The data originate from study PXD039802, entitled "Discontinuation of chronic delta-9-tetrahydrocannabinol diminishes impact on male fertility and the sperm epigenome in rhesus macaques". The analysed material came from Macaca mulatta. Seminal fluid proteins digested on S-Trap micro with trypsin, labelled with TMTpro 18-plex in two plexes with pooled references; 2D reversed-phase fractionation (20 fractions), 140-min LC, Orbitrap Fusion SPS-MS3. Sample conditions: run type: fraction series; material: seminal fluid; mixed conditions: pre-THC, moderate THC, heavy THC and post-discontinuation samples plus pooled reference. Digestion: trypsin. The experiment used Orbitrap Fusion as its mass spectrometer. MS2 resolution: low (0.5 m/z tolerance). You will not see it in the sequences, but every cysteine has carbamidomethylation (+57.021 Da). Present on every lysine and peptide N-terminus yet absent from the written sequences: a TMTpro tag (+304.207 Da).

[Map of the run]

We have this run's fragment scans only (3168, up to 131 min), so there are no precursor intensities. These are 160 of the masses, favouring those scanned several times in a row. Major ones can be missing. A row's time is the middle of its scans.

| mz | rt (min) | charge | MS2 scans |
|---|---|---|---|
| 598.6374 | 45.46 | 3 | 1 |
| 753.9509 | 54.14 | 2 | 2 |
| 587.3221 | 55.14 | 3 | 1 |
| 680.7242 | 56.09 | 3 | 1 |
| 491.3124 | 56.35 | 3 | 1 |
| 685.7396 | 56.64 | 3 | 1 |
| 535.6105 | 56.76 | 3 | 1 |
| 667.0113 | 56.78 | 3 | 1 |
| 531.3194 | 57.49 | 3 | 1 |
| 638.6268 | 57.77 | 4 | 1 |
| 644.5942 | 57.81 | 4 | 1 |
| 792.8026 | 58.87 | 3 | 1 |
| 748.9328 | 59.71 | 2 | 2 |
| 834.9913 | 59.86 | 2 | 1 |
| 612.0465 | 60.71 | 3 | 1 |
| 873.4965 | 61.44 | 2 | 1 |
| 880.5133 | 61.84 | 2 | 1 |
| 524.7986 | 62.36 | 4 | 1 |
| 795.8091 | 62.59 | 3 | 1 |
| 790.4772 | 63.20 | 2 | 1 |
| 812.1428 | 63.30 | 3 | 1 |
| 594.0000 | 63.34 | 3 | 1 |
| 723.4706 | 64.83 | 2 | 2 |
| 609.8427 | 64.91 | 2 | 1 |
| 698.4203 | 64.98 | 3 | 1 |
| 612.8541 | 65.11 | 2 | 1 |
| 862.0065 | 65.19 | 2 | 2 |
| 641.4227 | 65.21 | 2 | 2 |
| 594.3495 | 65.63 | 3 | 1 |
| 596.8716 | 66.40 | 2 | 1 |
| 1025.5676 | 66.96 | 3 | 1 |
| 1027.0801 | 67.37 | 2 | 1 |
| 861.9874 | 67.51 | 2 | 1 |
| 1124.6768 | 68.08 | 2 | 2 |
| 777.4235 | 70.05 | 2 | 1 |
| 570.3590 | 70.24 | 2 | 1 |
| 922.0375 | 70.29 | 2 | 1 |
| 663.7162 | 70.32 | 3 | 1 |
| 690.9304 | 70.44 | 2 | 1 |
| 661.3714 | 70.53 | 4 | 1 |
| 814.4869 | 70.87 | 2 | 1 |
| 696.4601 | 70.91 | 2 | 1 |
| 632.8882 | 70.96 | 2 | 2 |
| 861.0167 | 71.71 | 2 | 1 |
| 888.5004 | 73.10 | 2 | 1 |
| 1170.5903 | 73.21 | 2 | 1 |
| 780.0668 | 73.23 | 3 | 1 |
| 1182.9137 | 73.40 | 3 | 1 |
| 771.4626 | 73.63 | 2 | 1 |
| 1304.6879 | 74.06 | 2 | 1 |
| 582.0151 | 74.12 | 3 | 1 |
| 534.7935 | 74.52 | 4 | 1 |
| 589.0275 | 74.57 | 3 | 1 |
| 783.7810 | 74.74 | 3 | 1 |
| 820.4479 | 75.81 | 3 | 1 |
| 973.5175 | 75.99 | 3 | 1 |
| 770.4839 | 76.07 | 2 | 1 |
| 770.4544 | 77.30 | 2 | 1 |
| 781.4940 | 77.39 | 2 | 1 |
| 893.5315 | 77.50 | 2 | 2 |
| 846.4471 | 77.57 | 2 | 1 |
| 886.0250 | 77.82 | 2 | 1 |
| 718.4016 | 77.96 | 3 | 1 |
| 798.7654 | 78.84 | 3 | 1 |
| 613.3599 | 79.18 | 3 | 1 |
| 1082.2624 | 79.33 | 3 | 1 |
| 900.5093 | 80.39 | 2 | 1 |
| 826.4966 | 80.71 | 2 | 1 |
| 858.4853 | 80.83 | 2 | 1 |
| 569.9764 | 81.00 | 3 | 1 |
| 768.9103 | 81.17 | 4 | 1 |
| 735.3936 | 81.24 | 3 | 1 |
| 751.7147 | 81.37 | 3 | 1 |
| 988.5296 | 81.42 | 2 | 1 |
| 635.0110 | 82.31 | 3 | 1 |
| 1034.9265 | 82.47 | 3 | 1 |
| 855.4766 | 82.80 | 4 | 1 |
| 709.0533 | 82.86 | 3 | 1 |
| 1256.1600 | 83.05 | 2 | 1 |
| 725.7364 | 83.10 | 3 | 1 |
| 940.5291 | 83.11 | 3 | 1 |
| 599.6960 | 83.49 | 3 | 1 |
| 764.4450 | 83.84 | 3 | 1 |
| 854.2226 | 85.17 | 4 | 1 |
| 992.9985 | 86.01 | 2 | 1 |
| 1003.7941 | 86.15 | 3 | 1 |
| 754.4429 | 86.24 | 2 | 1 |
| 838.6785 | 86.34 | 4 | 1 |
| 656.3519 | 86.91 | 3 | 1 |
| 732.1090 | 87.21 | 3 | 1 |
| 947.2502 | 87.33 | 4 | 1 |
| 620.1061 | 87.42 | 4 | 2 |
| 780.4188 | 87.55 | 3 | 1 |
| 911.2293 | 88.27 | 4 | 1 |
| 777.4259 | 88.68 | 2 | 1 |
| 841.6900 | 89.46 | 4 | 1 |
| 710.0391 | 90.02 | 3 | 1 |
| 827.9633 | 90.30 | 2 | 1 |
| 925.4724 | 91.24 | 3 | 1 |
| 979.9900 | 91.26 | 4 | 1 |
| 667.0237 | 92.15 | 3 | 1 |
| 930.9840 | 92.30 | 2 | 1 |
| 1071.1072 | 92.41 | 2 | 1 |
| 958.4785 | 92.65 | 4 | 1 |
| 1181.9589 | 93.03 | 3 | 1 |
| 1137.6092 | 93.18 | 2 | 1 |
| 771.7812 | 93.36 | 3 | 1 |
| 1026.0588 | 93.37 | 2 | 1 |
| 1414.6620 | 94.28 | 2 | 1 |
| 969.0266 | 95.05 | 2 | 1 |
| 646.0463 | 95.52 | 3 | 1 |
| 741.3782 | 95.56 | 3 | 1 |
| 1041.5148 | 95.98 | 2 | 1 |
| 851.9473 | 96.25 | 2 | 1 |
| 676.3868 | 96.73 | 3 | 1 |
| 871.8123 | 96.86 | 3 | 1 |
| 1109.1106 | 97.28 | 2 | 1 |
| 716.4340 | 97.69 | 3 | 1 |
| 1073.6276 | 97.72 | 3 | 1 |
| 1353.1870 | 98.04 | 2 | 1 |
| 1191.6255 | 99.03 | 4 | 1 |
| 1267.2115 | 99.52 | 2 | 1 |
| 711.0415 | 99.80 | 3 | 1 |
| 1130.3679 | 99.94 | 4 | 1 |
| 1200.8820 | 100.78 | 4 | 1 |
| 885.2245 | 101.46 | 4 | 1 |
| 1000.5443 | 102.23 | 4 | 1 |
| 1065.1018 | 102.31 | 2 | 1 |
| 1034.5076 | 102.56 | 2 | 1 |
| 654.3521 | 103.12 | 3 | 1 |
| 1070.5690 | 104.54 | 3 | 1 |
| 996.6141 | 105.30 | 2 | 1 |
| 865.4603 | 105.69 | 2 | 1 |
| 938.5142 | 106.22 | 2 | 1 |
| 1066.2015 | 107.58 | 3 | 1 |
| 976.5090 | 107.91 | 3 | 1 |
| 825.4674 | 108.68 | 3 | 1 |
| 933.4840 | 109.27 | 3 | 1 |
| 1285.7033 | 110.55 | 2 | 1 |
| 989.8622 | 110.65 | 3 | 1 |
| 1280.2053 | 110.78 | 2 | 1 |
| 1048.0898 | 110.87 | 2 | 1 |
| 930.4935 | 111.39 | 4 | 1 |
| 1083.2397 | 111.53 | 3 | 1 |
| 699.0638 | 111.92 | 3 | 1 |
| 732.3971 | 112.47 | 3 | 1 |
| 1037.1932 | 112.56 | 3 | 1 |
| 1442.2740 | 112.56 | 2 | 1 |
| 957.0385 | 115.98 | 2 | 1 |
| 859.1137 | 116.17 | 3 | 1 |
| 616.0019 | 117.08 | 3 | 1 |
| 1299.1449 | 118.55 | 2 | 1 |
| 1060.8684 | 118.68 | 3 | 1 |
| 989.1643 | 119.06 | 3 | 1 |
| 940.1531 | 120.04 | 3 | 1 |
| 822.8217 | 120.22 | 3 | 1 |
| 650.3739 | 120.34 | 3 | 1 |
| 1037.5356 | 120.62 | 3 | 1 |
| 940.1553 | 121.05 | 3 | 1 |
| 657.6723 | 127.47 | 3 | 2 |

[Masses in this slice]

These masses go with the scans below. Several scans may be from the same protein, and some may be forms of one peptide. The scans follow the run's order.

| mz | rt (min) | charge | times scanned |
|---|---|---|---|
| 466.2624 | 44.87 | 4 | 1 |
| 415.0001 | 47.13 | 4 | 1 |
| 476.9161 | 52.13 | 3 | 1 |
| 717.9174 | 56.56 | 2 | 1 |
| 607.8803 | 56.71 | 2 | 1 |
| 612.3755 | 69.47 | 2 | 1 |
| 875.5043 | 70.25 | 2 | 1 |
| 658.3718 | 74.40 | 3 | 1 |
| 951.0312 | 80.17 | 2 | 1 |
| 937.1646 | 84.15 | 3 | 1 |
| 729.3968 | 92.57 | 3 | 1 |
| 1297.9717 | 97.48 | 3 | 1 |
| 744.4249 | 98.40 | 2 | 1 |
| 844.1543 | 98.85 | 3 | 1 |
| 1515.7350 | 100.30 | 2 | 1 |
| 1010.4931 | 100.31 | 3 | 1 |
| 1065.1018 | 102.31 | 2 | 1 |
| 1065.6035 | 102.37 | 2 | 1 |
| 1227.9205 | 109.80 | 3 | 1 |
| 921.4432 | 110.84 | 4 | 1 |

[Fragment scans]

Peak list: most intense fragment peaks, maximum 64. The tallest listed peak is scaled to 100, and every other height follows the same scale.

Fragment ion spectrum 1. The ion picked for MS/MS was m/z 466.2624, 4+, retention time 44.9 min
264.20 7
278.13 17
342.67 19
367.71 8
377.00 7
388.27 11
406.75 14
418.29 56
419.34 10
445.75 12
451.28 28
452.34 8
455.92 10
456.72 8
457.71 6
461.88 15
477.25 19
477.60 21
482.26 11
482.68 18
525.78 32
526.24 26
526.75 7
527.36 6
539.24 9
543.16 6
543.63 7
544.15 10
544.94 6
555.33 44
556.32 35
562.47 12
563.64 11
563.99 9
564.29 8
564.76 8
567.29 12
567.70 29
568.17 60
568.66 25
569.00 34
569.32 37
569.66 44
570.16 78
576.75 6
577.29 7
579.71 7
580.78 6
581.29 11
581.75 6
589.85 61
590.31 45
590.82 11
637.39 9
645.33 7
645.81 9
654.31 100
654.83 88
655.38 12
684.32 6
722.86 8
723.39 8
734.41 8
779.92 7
Marked peaks: y1 at 451.28, y2 at 637.39, y3 at 734.41, y4²⁺ at 445.75, y5²⁺ at 525.78, y6²⁺ at 589.85, y7²⁺ at 654.31, y8²⁺ at 722.86, b1 at 418.29, b2 at 555.33, b2²⁺ at 278.13, b3 at 684.32, b3²⁺ at 342.67, b4²⁺ at 406.75, precursor-H2O⁴⁺ at 461.88, b1+i at 419.34, y1+i at 452.34
Leading candidate: LHEQCRPWK
Confidence in the match: 0.99
Protein: Folate receptor alpha (FOLR1, F7BP60)

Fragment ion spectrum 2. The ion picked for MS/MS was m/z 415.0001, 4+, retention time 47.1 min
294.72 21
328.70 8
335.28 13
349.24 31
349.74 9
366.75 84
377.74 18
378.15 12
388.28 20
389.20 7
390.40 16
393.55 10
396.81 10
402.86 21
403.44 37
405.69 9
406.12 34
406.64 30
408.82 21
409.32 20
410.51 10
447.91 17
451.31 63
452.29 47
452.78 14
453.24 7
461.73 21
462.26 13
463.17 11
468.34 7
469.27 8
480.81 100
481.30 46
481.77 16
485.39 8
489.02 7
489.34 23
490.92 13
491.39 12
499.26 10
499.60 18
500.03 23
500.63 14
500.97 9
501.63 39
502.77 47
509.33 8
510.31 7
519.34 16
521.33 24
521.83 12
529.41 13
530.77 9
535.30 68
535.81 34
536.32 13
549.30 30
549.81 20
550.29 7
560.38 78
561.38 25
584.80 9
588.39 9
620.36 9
Marked peaks: y1 at 451.31, y2 at 588.39, y6²⁺ at 480.81, y7²⁺ at 549.30, y7³⁺ at 366.75, y8²⁺ at 584.80, y9²⁺ at 620.36, b2 at 489.34, b3 at 560.38, b4²⁺ at 349.24, b5²⁺ at 377.74, b8²⁺ at 535.30, b3+i at 561.38
Leading candidate: LAAHGPAFHK
Confidence in the match: 0.99
Protein: Bis(5'-adenosyl)-triphosphatase ENPP4 (ENPP4, F7GTS7)

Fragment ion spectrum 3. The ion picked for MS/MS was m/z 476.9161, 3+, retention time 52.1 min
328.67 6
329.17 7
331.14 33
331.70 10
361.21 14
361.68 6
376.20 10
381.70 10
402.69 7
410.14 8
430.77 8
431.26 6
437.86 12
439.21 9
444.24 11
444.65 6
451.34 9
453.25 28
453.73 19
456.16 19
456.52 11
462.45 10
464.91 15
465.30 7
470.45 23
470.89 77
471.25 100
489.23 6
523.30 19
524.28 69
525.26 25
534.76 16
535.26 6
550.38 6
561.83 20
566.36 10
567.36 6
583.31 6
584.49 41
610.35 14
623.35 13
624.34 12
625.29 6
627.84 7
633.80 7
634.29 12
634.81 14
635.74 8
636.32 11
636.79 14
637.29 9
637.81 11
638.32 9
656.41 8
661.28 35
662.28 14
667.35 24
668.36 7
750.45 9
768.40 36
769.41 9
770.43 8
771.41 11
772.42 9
Marked peaks: y2 at 361.21, y3 at 524.28, y4 at 661.28, y4²⁺ at 331.14, y5²⁺ at 381.70, y6²⁺ at 410.14, b1 at 376.20, b2 at 523.30, b3 at 610.35, b4 at 667.35, b5 at 768.40, b6²⁺ at 453.25, b7²⁺ at 534.76, b8²⁺ at 627.84, precursor-H2O³⁺ at 471.25, y3+i at 525.26, y4+i at 662.28, b4+i at 668.36, b5+i at 769.41
Leading candidate: AFSGTHYWR
Confidence in the match: 0.99
Protein: Hemopexin (EGK_06541, G7NE15)

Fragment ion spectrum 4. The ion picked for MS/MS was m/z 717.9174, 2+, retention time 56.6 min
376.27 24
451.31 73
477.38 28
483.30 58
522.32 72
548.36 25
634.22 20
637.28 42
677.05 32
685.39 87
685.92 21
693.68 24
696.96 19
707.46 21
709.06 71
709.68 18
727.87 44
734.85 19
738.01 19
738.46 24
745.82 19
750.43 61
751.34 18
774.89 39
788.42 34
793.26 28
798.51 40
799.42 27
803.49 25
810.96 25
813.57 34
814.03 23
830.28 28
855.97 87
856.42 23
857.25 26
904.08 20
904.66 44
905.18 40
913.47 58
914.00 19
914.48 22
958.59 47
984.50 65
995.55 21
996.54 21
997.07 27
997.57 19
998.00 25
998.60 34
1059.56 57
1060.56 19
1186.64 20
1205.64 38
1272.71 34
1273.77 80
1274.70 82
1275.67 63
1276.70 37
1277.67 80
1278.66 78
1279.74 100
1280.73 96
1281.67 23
Marked peaks: y1 at 451.31, y2 at 522.32, y3 at 685.39, y4 at 798.51, y5 at 958.59, y6 at 1059.56, b1 at 376.27, b2 at 477.38, b3 at 637.28, b4 at 750.43, b5 at 913.47, b6 at 984.50, precursor-H2O²⁺ at 709.06, b4+i at 751.34, y4+i at 799.42, y6+i at 1060.56
Leading candidate: ATCLYAK
Confidence in the match: 0.99
Protein: Lysosome-associated membrane glycoprotein 2 (EGK_20887, F6TJH8)

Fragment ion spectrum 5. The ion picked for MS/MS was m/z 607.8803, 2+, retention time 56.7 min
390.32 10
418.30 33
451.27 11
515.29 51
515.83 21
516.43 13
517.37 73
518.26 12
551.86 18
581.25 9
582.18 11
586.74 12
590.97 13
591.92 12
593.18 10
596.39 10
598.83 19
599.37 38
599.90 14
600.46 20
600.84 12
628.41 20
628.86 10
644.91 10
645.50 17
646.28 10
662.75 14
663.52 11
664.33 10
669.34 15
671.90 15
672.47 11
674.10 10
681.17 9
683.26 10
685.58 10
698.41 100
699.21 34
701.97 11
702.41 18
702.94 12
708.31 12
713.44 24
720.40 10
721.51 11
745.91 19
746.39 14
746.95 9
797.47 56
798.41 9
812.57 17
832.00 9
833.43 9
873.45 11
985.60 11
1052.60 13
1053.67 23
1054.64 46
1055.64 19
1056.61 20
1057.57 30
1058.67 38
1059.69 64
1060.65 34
Marked peaks: y6 at 698.41, y7 at 797.47, b1 at 418.30, b2 at 517.37, b4 at 713.44, b5 at 812.57, b3-H2O at 596.39, a1 at 390.32, precursor-H2O²⁺ at 598.83, b2+i at 518.26, y7+i at 798.41
Leading candidate: LVPVVNNR
Confidence in the match: 0.98
Protein: Dystroglycan 1 (EGK_11634, G7MIM1)

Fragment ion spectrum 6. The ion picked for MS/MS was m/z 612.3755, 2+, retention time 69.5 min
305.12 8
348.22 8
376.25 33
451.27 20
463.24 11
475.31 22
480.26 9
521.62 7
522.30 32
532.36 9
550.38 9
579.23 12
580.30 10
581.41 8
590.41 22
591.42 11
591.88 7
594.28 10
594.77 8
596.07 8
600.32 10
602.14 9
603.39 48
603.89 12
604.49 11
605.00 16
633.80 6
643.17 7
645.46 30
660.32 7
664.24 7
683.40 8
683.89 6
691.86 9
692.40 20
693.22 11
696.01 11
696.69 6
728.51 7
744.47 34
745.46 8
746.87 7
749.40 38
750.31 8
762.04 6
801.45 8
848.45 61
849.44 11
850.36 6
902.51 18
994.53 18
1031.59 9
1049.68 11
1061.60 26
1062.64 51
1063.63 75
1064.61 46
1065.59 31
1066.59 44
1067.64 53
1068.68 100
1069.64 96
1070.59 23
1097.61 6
Marked peaks: y4 at 480.26, y5 at 579.23, y6 at 692.40, y7 at 749.40, y8 at 848.45, b1 at 376.25, b2 at 475.31, b3 at 532.36, b4 at 645.46, b5 at 744.47, b6 at 801.45, b7 at 902.51, b8 at 1049.68, y2-NH3 at 305.12, y4-NH3 at 463.24, b8-H2O at 1031.59, a1 at 348.22, precursor-H2O²⁺ at 603.39, y6+i at 693.22, b5+i at 745.46, y7+i at 750.31, y8+i at 849.44
Leading candidate: AVGLVGTFR
Confidence in the match: 0.99
Protein: Collagen type XVIII alpha 1 chain (COL18A1, F7GIS1)

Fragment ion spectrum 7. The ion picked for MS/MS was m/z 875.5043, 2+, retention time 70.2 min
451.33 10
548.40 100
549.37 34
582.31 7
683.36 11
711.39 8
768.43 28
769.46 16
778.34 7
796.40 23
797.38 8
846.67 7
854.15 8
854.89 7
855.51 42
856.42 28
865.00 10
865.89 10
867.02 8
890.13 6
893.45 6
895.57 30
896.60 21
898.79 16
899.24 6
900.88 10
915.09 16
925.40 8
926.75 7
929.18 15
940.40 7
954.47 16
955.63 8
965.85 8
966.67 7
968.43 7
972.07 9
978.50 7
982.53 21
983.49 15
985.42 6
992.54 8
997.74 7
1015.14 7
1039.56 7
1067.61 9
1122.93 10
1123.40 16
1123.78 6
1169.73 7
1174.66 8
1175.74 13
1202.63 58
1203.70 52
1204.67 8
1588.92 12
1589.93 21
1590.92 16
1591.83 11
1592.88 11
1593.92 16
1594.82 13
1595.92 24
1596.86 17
Marked peaks: y1 at 451.33, y2 at 548.40, y3 at 711.39, y4 at 768.43, y5 at 855.51, y6 at 954.47, y7 at 1067.61, b3 at 582.31, b4 at 683.36, b5 at 796.40, b6 at 895.57, b7 at 982.53, b8 at 1039.56, b9 at 1202.63, b5-H2O at 778.34, a9 at 1174.66, y2+i at 549.37, y4+i at 769.46, b5+i at 797.38, y5+i at 856.42, b6+i at 896.60, y6+i at 955.63, b7+i at 983.49, b9+i at 1203.70
Leading candidate: GGYTLVSGYPK
Confidence in the match: 0.99
Protein: Hemopexin (EGK_06541, G7NE15)

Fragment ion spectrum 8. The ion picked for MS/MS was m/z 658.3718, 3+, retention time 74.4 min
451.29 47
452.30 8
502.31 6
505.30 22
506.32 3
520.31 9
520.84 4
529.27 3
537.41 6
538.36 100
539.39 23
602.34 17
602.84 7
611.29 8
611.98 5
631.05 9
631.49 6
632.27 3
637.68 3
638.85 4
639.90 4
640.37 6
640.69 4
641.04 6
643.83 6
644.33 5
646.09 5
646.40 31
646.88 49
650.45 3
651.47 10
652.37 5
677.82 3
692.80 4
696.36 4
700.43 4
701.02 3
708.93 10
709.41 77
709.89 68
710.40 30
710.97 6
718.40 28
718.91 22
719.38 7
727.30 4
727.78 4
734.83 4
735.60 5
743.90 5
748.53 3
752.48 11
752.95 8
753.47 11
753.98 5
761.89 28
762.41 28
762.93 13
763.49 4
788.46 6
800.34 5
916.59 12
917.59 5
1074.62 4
Marked peaks: y1 at 451.29, y2 at 538.36, y3 at 651.47, y4 at 752.48, b2 at 505.30, b3 at 602.34, b4 at 788.46, b5 at 916.59, b7 at 1074.62, b8²⁺ at 611.29, b10²⁺ at 718.40, b11²⁺ at 761.89, b10-H2O²⁺ at 709.41, y2-H2O or y7-H2O²⁺ at 520.31, y1+i at 452.30, b2+i at 506.32, y2+i at 539.39, y3+i at 652.37, b5+i at 917.59
Leading candidate: TVPWQGTM[Oxidation]TLSK
Confidence in the match: 0.99
Protein: Cystatin-C (CST3, O19092)

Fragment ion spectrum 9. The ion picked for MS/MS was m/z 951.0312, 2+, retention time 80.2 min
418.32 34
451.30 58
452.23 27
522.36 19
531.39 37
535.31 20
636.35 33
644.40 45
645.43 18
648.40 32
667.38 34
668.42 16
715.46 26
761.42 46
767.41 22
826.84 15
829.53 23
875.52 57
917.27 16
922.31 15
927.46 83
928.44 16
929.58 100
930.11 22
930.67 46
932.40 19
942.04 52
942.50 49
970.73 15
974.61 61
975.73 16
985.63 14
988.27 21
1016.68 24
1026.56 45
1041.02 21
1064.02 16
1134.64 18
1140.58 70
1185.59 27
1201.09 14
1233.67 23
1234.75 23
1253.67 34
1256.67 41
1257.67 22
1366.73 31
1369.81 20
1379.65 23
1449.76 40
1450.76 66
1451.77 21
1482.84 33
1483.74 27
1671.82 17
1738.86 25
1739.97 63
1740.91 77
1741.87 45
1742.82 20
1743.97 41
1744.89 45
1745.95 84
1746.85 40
Marked peaks: y1 at 451.30, y2 at 522.36, y3 at 636.35, y4 at 767.41, y5 at 927.46, y6 at 1026.56, y7 at 1140.58, y8 at 1253.67, y9 at 1366.73, b2 at 535.31, b3 at 648.40, b4 at 761.42, b5 at 875.52, b6 at 974.61, b7 at 1134.64, b9 at 1379.65, b10 at 1450.76, precursor-H2O²⁺ at 942.04, y5+i at 928.44, b6+i at 975.73, b10+i at 1451.77
Leading candidate: TELLNVCMNAK
Confidence in the match: 0.99
Protein: Folate receptor alpha (FOLR1, F7BP60)

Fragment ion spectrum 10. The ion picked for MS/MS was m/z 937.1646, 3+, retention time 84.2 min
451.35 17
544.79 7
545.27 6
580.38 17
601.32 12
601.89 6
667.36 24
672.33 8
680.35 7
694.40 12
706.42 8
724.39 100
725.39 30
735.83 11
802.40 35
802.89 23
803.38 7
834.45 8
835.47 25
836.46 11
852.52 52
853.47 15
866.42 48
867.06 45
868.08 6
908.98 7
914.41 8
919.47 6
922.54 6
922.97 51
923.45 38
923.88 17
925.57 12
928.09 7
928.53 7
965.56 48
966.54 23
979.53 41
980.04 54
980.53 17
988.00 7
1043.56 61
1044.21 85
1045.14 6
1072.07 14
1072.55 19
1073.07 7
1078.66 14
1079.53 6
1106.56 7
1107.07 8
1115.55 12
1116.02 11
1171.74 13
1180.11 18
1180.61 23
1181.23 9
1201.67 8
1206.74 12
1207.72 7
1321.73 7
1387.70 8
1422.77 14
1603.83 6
Marked peaks: y1 at 451.35, y2 at 580.38, y3 at 667.36, y4 at 724.39, y5 at 852.52, y6 at 965.56, y7 at 1078.66, y8 at 1206.74, y9 at 1321.73, y10 at 1422.77, b6 at 928.53, b7²⁺ at 544.79, b8 at 1201.67, b8²⁺ at 601.32, b9 at 1387.70, b9²⁺ at 694.40, b11 at 1603.83, b11²⁺ at 802.40, b12²⁺ at 866.42, b13²⁺ at 922.97, b14²⁺ at 979.53, b15²⁺ at 1043.56, b16²⁺ at 1072.07, b17²⁺ at 1115.55, b18²⁺ at 1180.11, y4-H2O at 706.42, y5-H2O at 834.45, y5-NH3 at 835.47, b4-H2O at 672.33, b10-H2O²⁺ at 735.83, b17-H2O²⁺ at 1106.56, y4+i at 725.39, y5-NH3+i at 836.46, y5+i at 853.47, y6+i at 966.54, y7+i at 1079.53, y8+i at 1207.72
Leading candidate: LQSGTHCLWTDQLLQGSEK
Confidence in the match: 0.99
Protein: Metalloproteinase inhibitor 1 (TIMP1, Q95KL9)

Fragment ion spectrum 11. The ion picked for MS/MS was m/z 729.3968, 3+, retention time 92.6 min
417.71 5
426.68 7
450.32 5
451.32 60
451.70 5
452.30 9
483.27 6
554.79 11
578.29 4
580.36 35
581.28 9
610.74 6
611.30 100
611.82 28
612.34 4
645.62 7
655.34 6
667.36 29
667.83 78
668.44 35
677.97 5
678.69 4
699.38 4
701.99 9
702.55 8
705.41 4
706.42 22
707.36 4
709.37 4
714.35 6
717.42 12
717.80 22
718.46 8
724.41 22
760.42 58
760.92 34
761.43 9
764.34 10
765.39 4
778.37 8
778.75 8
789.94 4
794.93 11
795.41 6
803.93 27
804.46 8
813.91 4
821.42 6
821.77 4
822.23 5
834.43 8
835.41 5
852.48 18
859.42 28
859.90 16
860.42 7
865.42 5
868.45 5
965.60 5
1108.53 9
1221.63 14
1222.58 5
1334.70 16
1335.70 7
Relative to scan 10, the neutral mass is about 623.30 Da lighter. The peaks in common include that scan's y1, y2, y3, y4, y5 and y6. Moved by the same mass, divided by the ion's charge: that scan's b8 to 578.29 (b2 here), b9 to 764.34 (b3 here), b12²⁺ to 554.79 (b6²⁺ here), b13²⁺ to 611.30 (b7²⁺ here), b14²⁺ to 667.83 (b8²⁺ here).
Marked peaks: y1 at 451.32, y2 at 580.36, y3 at 667.36, y4 at 724.41, y5 at 852.48, y6 at 965.60, y6²⁺ at 483.27, b2 at 578.29, b3 at 764.34, b4 at 865.42, b6 at 1108.53, b6²⁺ at 554.79, b7 at 1221.63, b7²⁺ at 611.30, b8 at 1334.70, b8²⁺ at 667.83, b10²⁺ at 760.42, b11²⁺ at 803.93, b12²⁺ at 868.45, y4-H2O at 706.42, y5-H2O at 834.43, b11-H2O²⁺ at 794.93, b12-H2O²⁺ at 859.42, y2+i at 581.28, b3+i at 765.39, b7+i at 1222.58, b8+i at 1335.70
Leading candidate: CLWTDQLLQGSEK
Confidence in the match: 0.99
Protein: Metalloproteinase inhibitor 1 (TIMP1, Q95KL9)

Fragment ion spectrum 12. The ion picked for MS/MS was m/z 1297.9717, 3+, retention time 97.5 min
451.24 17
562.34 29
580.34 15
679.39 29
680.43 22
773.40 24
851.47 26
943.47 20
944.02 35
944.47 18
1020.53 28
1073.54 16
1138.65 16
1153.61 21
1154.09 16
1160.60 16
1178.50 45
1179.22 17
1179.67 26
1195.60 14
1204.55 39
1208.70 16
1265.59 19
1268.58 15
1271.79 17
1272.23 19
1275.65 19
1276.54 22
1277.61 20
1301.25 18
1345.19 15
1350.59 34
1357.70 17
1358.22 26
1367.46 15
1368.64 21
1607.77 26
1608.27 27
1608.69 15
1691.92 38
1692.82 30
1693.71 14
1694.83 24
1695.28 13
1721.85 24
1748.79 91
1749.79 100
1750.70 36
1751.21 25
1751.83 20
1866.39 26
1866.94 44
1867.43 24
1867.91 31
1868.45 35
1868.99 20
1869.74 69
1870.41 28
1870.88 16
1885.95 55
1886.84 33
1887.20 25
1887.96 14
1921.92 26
Marked peaks: y1 at 451.24, y2 at 580.34, y3 at 679.39, y7 at 1204.55, y11 at 1691.92, y12 at 1748.79, y13 at 1885.95, y13²⁺ at 943.47, y19²⁺ at 1271.79, y21²⁺ at 1357.70, y29²⁺ at 1751.21, b3 at 562.34, b5 at 773.40, b7 at 1020.53, b9 at 1178.50, b11 at 1350.59, y26-H2O²⁺ at 1608.27, b9-H2O at 1160.60, b10-H2O at 1275.65, b10-NH3 at 1276.54, a10 at 1265.59, b10-NH3+i at 1277.61, y11+i at 1692.82, y12+i at 1749.79, y13+i at 1886.84
Leading candidate: SLGPNSCSAN[Deamidated]GPGLYLIHGPNLYCYSDVEK
Confidence in the match: 0.35
Other candidates: SLGPNSCSANGPGLYLIHGPN[Deamidated]LYCYSDVEK (0.20)
Protein: Hemopexin (EGK_06541, G7NE15), if the peptide is right

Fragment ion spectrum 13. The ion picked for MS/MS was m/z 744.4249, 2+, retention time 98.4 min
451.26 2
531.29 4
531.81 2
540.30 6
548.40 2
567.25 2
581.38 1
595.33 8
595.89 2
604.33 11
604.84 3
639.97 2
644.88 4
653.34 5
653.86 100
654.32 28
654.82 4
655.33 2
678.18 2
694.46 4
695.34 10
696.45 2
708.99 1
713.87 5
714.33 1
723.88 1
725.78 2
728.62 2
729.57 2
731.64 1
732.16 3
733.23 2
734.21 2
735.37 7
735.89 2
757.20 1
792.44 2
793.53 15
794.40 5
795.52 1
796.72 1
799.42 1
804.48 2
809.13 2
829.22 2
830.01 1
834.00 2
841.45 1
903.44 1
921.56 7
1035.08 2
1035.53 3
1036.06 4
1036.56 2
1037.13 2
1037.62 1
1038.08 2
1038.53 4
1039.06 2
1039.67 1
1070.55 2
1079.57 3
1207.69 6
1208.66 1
Marked peaks: y5 at 567.25, y6 at 695.34, b3 at 694.46, b4 at 793.53, b5 at 921.56, b7 at 1079.57, b8 at 1207.69, y6+i at 696.45, b8+i at 1208.66
Leading candidate: LYLVQGTQVY
Confidence in the match: 0.99
Protein: Hemopexin (EGK_06541, G7NE15)

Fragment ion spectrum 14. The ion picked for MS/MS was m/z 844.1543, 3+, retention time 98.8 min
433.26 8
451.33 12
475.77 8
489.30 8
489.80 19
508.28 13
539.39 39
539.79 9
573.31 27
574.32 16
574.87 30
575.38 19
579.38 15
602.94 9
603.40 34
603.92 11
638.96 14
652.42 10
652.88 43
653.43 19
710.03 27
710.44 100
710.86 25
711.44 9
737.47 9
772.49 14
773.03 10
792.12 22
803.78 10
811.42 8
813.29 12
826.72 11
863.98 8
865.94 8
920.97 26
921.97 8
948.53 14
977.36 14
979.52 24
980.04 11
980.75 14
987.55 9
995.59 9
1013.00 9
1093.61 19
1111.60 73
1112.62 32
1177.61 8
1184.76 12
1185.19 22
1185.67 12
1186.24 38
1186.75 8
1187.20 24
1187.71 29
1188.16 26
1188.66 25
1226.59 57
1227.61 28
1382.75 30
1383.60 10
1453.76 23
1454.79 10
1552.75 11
Marked peaks: y5 at 573.31, y8 at 948.53, y9 at 1111.60, y10 at 1226.59, y12 at 1382.75, y13 at 1453.76, y14 at 1552.75, b1 at 737.47, b2²⁺ at 433.26, b3²⁺ at 489.80, b4²⁺ at 539.39, b5²⁺ at 574.87, b6²⁺ at 603.40, b7²⁺ at 652.88, b8²⁺ at 710.44, b9²⁺ at 792.12, b12²⁺ at 979.52, b6-H2O at 1187.71, b14²⁺ or y9-H2O at 1093.61, y9+i at 1112.62, y10+i at 1227.61, y12+i at 1383.60, y13+i at 1454.79
Leading candidate: KQIVAGVN[Deamidated]YFLDVELGR
Confidence in the match: 0.99
Protein: Cystatin-C (CST3, O19092)

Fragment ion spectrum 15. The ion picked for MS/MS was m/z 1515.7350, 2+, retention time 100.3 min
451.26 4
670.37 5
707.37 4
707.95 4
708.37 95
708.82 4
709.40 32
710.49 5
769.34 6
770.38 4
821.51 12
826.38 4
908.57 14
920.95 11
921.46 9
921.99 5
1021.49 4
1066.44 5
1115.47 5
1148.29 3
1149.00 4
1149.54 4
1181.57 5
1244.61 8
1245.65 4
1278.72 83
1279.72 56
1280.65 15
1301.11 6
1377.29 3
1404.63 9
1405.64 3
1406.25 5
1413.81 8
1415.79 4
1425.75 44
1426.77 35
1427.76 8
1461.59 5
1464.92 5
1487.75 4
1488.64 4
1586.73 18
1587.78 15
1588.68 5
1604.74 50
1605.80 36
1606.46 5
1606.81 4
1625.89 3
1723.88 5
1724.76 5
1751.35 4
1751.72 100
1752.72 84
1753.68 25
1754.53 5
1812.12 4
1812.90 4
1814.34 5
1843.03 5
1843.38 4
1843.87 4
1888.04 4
Marked peaks: y1 at 451.26, y3 at 708.37, y4 at 821.51, y5 at 908.57, y6 at 1021.49, y7 at 1181.57, y8 at 1278.72, y9 at 1425.75, y11 at 1625.89, b3 at 670.37, b4 at 769.34, b5 at 826.38, b7 at 1115.47, b8 at 1244.61, b9 at 1404.63, b11 at 1604.74, b12 at 1751.72, b10-H2O at 1487.75, b10-NH3 at 1488.64, b11-H2O at 1586.73, a12 at 1723.88, b8+i at 1245.65, y8+i at 1279.72, b9+i at 1405.64, y9+i at 1426.77, b11-H2O+i at 1587.78, b11+i at 1605.80, b12+i at 1752.72
Leading candidate: TYTVGCEECTVFPCLSIPCK at M+1
Confidence in the match: 0.99
Protein: Metalloproteinase inhibitor 1 (TIMP1, Q95KL9)

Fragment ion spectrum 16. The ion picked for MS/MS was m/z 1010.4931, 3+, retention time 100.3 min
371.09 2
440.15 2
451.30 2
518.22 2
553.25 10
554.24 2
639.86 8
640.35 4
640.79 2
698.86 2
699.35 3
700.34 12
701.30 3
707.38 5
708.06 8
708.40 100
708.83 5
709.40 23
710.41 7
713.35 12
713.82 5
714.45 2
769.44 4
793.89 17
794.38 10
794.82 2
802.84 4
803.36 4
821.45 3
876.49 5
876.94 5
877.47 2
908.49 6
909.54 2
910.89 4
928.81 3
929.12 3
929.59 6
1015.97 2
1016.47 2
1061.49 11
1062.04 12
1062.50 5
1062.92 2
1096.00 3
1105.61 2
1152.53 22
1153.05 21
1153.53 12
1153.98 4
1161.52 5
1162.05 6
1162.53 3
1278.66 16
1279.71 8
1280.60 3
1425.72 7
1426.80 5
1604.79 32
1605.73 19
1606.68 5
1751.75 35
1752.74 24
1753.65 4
Marked peaks: y1 at 451.30, y3 at 708.40, y4 at 821.45, y5 at 908.49, y8 at 1278.66, y8²⁺ at 639.86, y9 at 1425.72, y9²⁺ at 713.35, b4 at 769.44, b11 at 1604.79, b11²⁺ at 802.84, b12 at 1751.75, b12²⁺ at 876.49, b15²⁺ at 1061.49, b17²⁺ at 1161.52, b11-H2O²⁺ at 793.89, b16-H2O²⁺ at 1096.00, b17-H2O²⁺ at 1152.53, y5+i at 909.54, y8+i at 1279.71, y9+i at 1426.80, b11+i at 1605.73, b12+i at 1752.74
Leading candidate: TYTVGCEECTVFPCLSIPCK
Confidence in the match: 0.90
Protein: Metalloproteinase inhibitor 1 (TIMP1, Q95KL9)

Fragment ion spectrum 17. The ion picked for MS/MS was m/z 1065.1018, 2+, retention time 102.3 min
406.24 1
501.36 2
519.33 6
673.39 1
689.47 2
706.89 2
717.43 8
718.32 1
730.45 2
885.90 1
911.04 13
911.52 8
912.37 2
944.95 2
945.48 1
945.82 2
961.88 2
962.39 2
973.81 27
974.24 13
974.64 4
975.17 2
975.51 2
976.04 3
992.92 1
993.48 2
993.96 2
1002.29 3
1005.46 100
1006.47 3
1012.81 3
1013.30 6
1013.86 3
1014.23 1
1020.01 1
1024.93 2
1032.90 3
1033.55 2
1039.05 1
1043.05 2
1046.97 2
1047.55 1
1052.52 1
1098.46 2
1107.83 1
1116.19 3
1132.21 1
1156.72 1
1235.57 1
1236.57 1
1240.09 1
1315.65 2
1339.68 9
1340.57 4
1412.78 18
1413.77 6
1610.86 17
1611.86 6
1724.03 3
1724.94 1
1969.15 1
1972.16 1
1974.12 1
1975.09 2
Marked peaks: y6 at 730.45, y11 at 1315.65, y12 at 1412.78, y14 at 1610.86, y15 at 1724.03, b2 at 519.33, b4 at 717.43, b6 at 911.52, b4+i at 718.32, b6+i at 912.37, y12+i at 1413.77, y14+i at 1611.86, y15+i at 1724.94
Leading candidate: TLPTPPPEVYPTMLLR
Confidence in the match: 0.99
Protein: glutathione transferase (GSTT2, G8F1C9)

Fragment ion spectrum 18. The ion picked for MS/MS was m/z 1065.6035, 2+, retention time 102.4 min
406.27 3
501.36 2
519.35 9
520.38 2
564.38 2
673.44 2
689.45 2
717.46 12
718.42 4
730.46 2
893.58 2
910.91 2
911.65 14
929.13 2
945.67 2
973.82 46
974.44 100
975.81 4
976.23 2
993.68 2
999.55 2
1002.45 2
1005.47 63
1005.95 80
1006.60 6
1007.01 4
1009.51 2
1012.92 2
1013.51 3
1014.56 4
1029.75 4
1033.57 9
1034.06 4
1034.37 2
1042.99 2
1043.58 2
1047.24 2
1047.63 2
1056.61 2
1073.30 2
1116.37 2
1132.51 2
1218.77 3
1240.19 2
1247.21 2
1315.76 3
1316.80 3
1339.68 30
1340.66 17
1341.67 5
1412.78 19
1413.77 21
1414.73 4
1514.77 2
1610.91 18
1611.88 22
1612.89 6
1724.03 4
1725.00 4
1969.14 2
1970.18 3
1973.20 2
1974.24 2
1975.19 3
Marked peaks: y6 at 730.46, y11 at 1315.76, y12 at 1412.78, y14 at 1610.91, y15 at 1724.03, b1 at 406.27, b2 at 519.35, b4 at 717.46, b6 at 911.65, b2-H2O at 501.36, b2+i at 520.38, b4+i at 718.42, y11+i at 1316.80, y12+i at 1413.77, y14+i at 1611.88, y15+i at 1725.00
Leading candidate: TLPTPPPEVYPTMLLR at M+1
Confidence in the match: 0.75
Protein: glutathione transferase (GSTT2, G8F1C9), if the peptide is right

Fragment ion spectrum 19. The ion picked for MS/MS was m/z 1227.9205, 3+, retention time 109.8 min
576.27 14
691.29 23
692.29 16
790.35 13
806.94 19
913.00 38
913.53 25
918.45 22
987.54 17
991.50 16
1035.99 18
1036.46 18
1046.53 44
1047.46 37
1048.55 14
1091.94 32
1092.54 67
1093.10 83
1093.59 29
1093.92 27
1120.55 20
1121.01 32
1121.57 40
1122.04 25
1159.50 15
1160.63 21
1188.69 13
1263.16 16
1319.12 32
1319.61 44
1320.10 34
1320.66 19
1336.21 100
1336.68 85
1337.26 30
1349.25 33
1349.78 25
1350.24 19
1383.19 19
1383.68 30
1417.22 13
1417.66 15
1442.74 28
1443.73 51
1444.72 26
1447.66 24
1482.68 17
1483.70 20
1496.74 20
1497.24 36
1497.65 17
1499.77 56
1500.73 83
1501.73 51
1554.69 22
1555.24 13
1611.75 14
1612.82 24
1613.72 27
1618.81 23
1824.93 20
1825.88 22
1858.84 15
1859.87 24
Marked peaks: y4 at 576.27, y5 at 691.29, y6 at 790.35, y7 at 918.45, y8 at 1046.53, y9 at 1159.50, y11 at 1442.74, y12 at 1499.77, y13 at 1612.82, b8 at 1319.61, b12 at 1858.84, b15²⁺ at 1091.94, b16²⁺ at 1121.01, y23-H2O²⁺ at 1417.66, b7-H2O at 1188.69, b10 or y26-H2O²⁺ at 1611.75, y8+i at 1047.46, y13+i at 1613.72
Leading candidate: HFIQDTCLYECSPNLGPWIQQVDQSWR
Confidence in the match: 0.99
Protein: Folate receptor alpha (FOLR1, F7BP60)

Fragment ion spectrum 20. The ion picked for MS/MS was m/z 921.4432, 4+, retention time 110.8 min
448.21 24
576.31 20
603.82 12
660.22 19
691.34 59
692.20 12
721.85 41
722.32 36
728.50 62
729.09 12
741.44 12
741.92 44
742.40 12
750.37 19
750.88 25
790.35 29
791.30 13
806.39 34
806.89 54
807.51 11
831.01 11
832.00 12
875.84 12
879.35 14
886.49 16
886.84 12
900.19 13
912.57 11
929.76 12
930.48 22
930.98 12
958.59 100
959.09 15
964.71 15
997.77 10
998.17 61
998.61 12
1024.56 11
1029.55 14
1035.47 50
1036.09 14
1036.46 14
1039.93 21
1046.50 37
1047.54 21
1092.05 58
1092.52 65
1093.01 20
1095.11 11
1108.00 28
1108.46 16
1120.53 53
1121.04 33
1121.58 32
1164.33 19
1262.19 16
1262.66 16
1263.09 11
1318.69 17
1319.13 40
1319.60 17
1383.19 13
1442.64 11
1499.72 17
Marked peaks: y3 at 448.21, y4 at 576.31, y5 at 691.34, y6 at 790.35, y11 at 1442.64, y11²⁺ at 721.85, y12 at 1499.72, y12²⁺ at 750.37, y13²⁺ at 806.89, y15²⁺ at 912.57, y17²⁺ at 1036.09, b7²⁺ at 603.82, b8 at 1319.60, b8²⁺ at 660.22, b9²⁺ at 741.92, b10²⁺ at 806.39, b11²⁺ at 886.49, b14²⁺ at 1035.47, b15²⁺ at 1092.05, b16²⁺ at 1120.53, b18²⁺ at 1262.19, b6-NH3 or y8-NH3 at 1029.55, y8 or b6 at 1046.50, y21²⁺ or b19²⁺ at 1318.69, y5+i at 692.20, y6+i at 791.30
Leading candidate: HFIQDTCLYECSPNLGPWIQQVDQSWR at M+1
Confidence in the match: 0.90
Protein: Folate receptor alpha (FOLR1, F7BP60)

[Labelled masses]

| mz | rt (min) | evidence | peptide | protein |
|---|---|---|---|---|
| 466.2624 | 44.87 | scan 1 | LHEQCRPWK | FOLR1 |
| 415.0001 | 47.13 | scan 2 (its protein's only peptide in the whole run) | LAAHGPAFHK | ENPP4 (rests on one peptide) |
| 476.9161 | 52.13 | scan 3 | AFSGTHYWR | Hemopexin (G7NE15) |
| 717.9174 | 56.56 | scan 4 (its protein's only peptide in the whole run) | ATCLYAK | Lysosome-associated membrane glycoprotein 2 (F6TJH8) (rests on one peptide) |
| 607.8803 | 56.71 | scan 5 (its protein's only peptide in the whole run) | LVPVVNNR | Dystroglycan 1 (G7MIM1) (rests on one peptide) |
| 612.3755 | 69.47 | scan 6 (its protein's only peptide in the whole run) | AVGLVGTFR | COL18A1 (rests on one peptide) |
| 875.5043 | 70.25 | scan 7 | GGYTLVSGYPK | Hemopexin (G7NE15) |
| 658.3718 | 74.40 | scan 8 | TVPWQGTM[Oxidation]TLSK | CST3 |
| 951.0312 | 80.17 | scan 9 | TELLNVCMNAK | FOLR1 |
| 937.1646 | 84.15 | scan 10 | LQSGTHCLWTDQLLQGSEK | TIMP1 |
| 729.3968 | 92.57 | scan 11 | CLWTDQLLQGSEK | TIMP1 |
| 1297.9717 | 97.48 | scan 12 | SLGPNSCSAN[Deamidated]GPGLYLIHGPNLYCYSDVEK (only a guess) | Hemopexin (G7NE15), if the peptide is right |
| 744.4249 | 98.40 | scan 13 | LYLVQGTQVY | Hemopexin (G7NE15) |
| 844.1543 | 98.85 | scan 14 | KQIVAGVN[Deamidated]YFLDVELGR | CST3 |
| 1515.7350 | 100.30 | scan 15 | TYTVGCEECTVFPCLSIPCK at M+1 | TIMP1 |
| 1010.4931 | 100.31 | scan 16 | TYTVGCEECTVFPCLSIPCK | TIMP1 |
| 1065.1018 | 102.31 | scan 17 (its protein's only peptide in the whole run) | TLPTPPPEVYPTMLLR | GSTT2 (rests on one peptide) |
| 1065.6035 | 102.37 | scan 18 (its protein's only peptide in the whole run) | TLPTPPPEVYPTMLLR at M+1 (uncertain) | GSTT2, if the peptide is right (rests on one peptide) |
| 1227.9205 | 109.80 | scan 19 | HFIQDTCLYECSPNLGPWIQQVDQSWR | FOLR1 |
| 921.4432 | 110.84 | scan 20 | HFIQDTCLYECSPNLGPWIQQVDQSWR at M+1 | FOLR1 |

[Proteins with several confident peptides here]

- Scans 1, 9, 19 and 20: 3 peptides of Folate receptor alpha (FOLR1, F7BP60). These scans cover residues 31-41, 53-61 and 99-125 of its 257 residues.
- Scans 3, 7 and 13: 3 peptides of Hemopexin (EGK_06541, G7NE15). These scans cover residues 276-284, 318-327 and 333-343 of its 462 residues. Scan 12 may belong here too.
- Scans 8 and 14: 2 peptides of Cystatin-C (CST3, O19092). These scans cover residues 80-96 and 129-140 of its 146 residues.
- Scans 10, 11, 15 and 16: 3 peptides of Metalloproteinase inhibitor 1 (TIMP1, Q95KL9). These scans cover residues 142-180 of its 207 residues.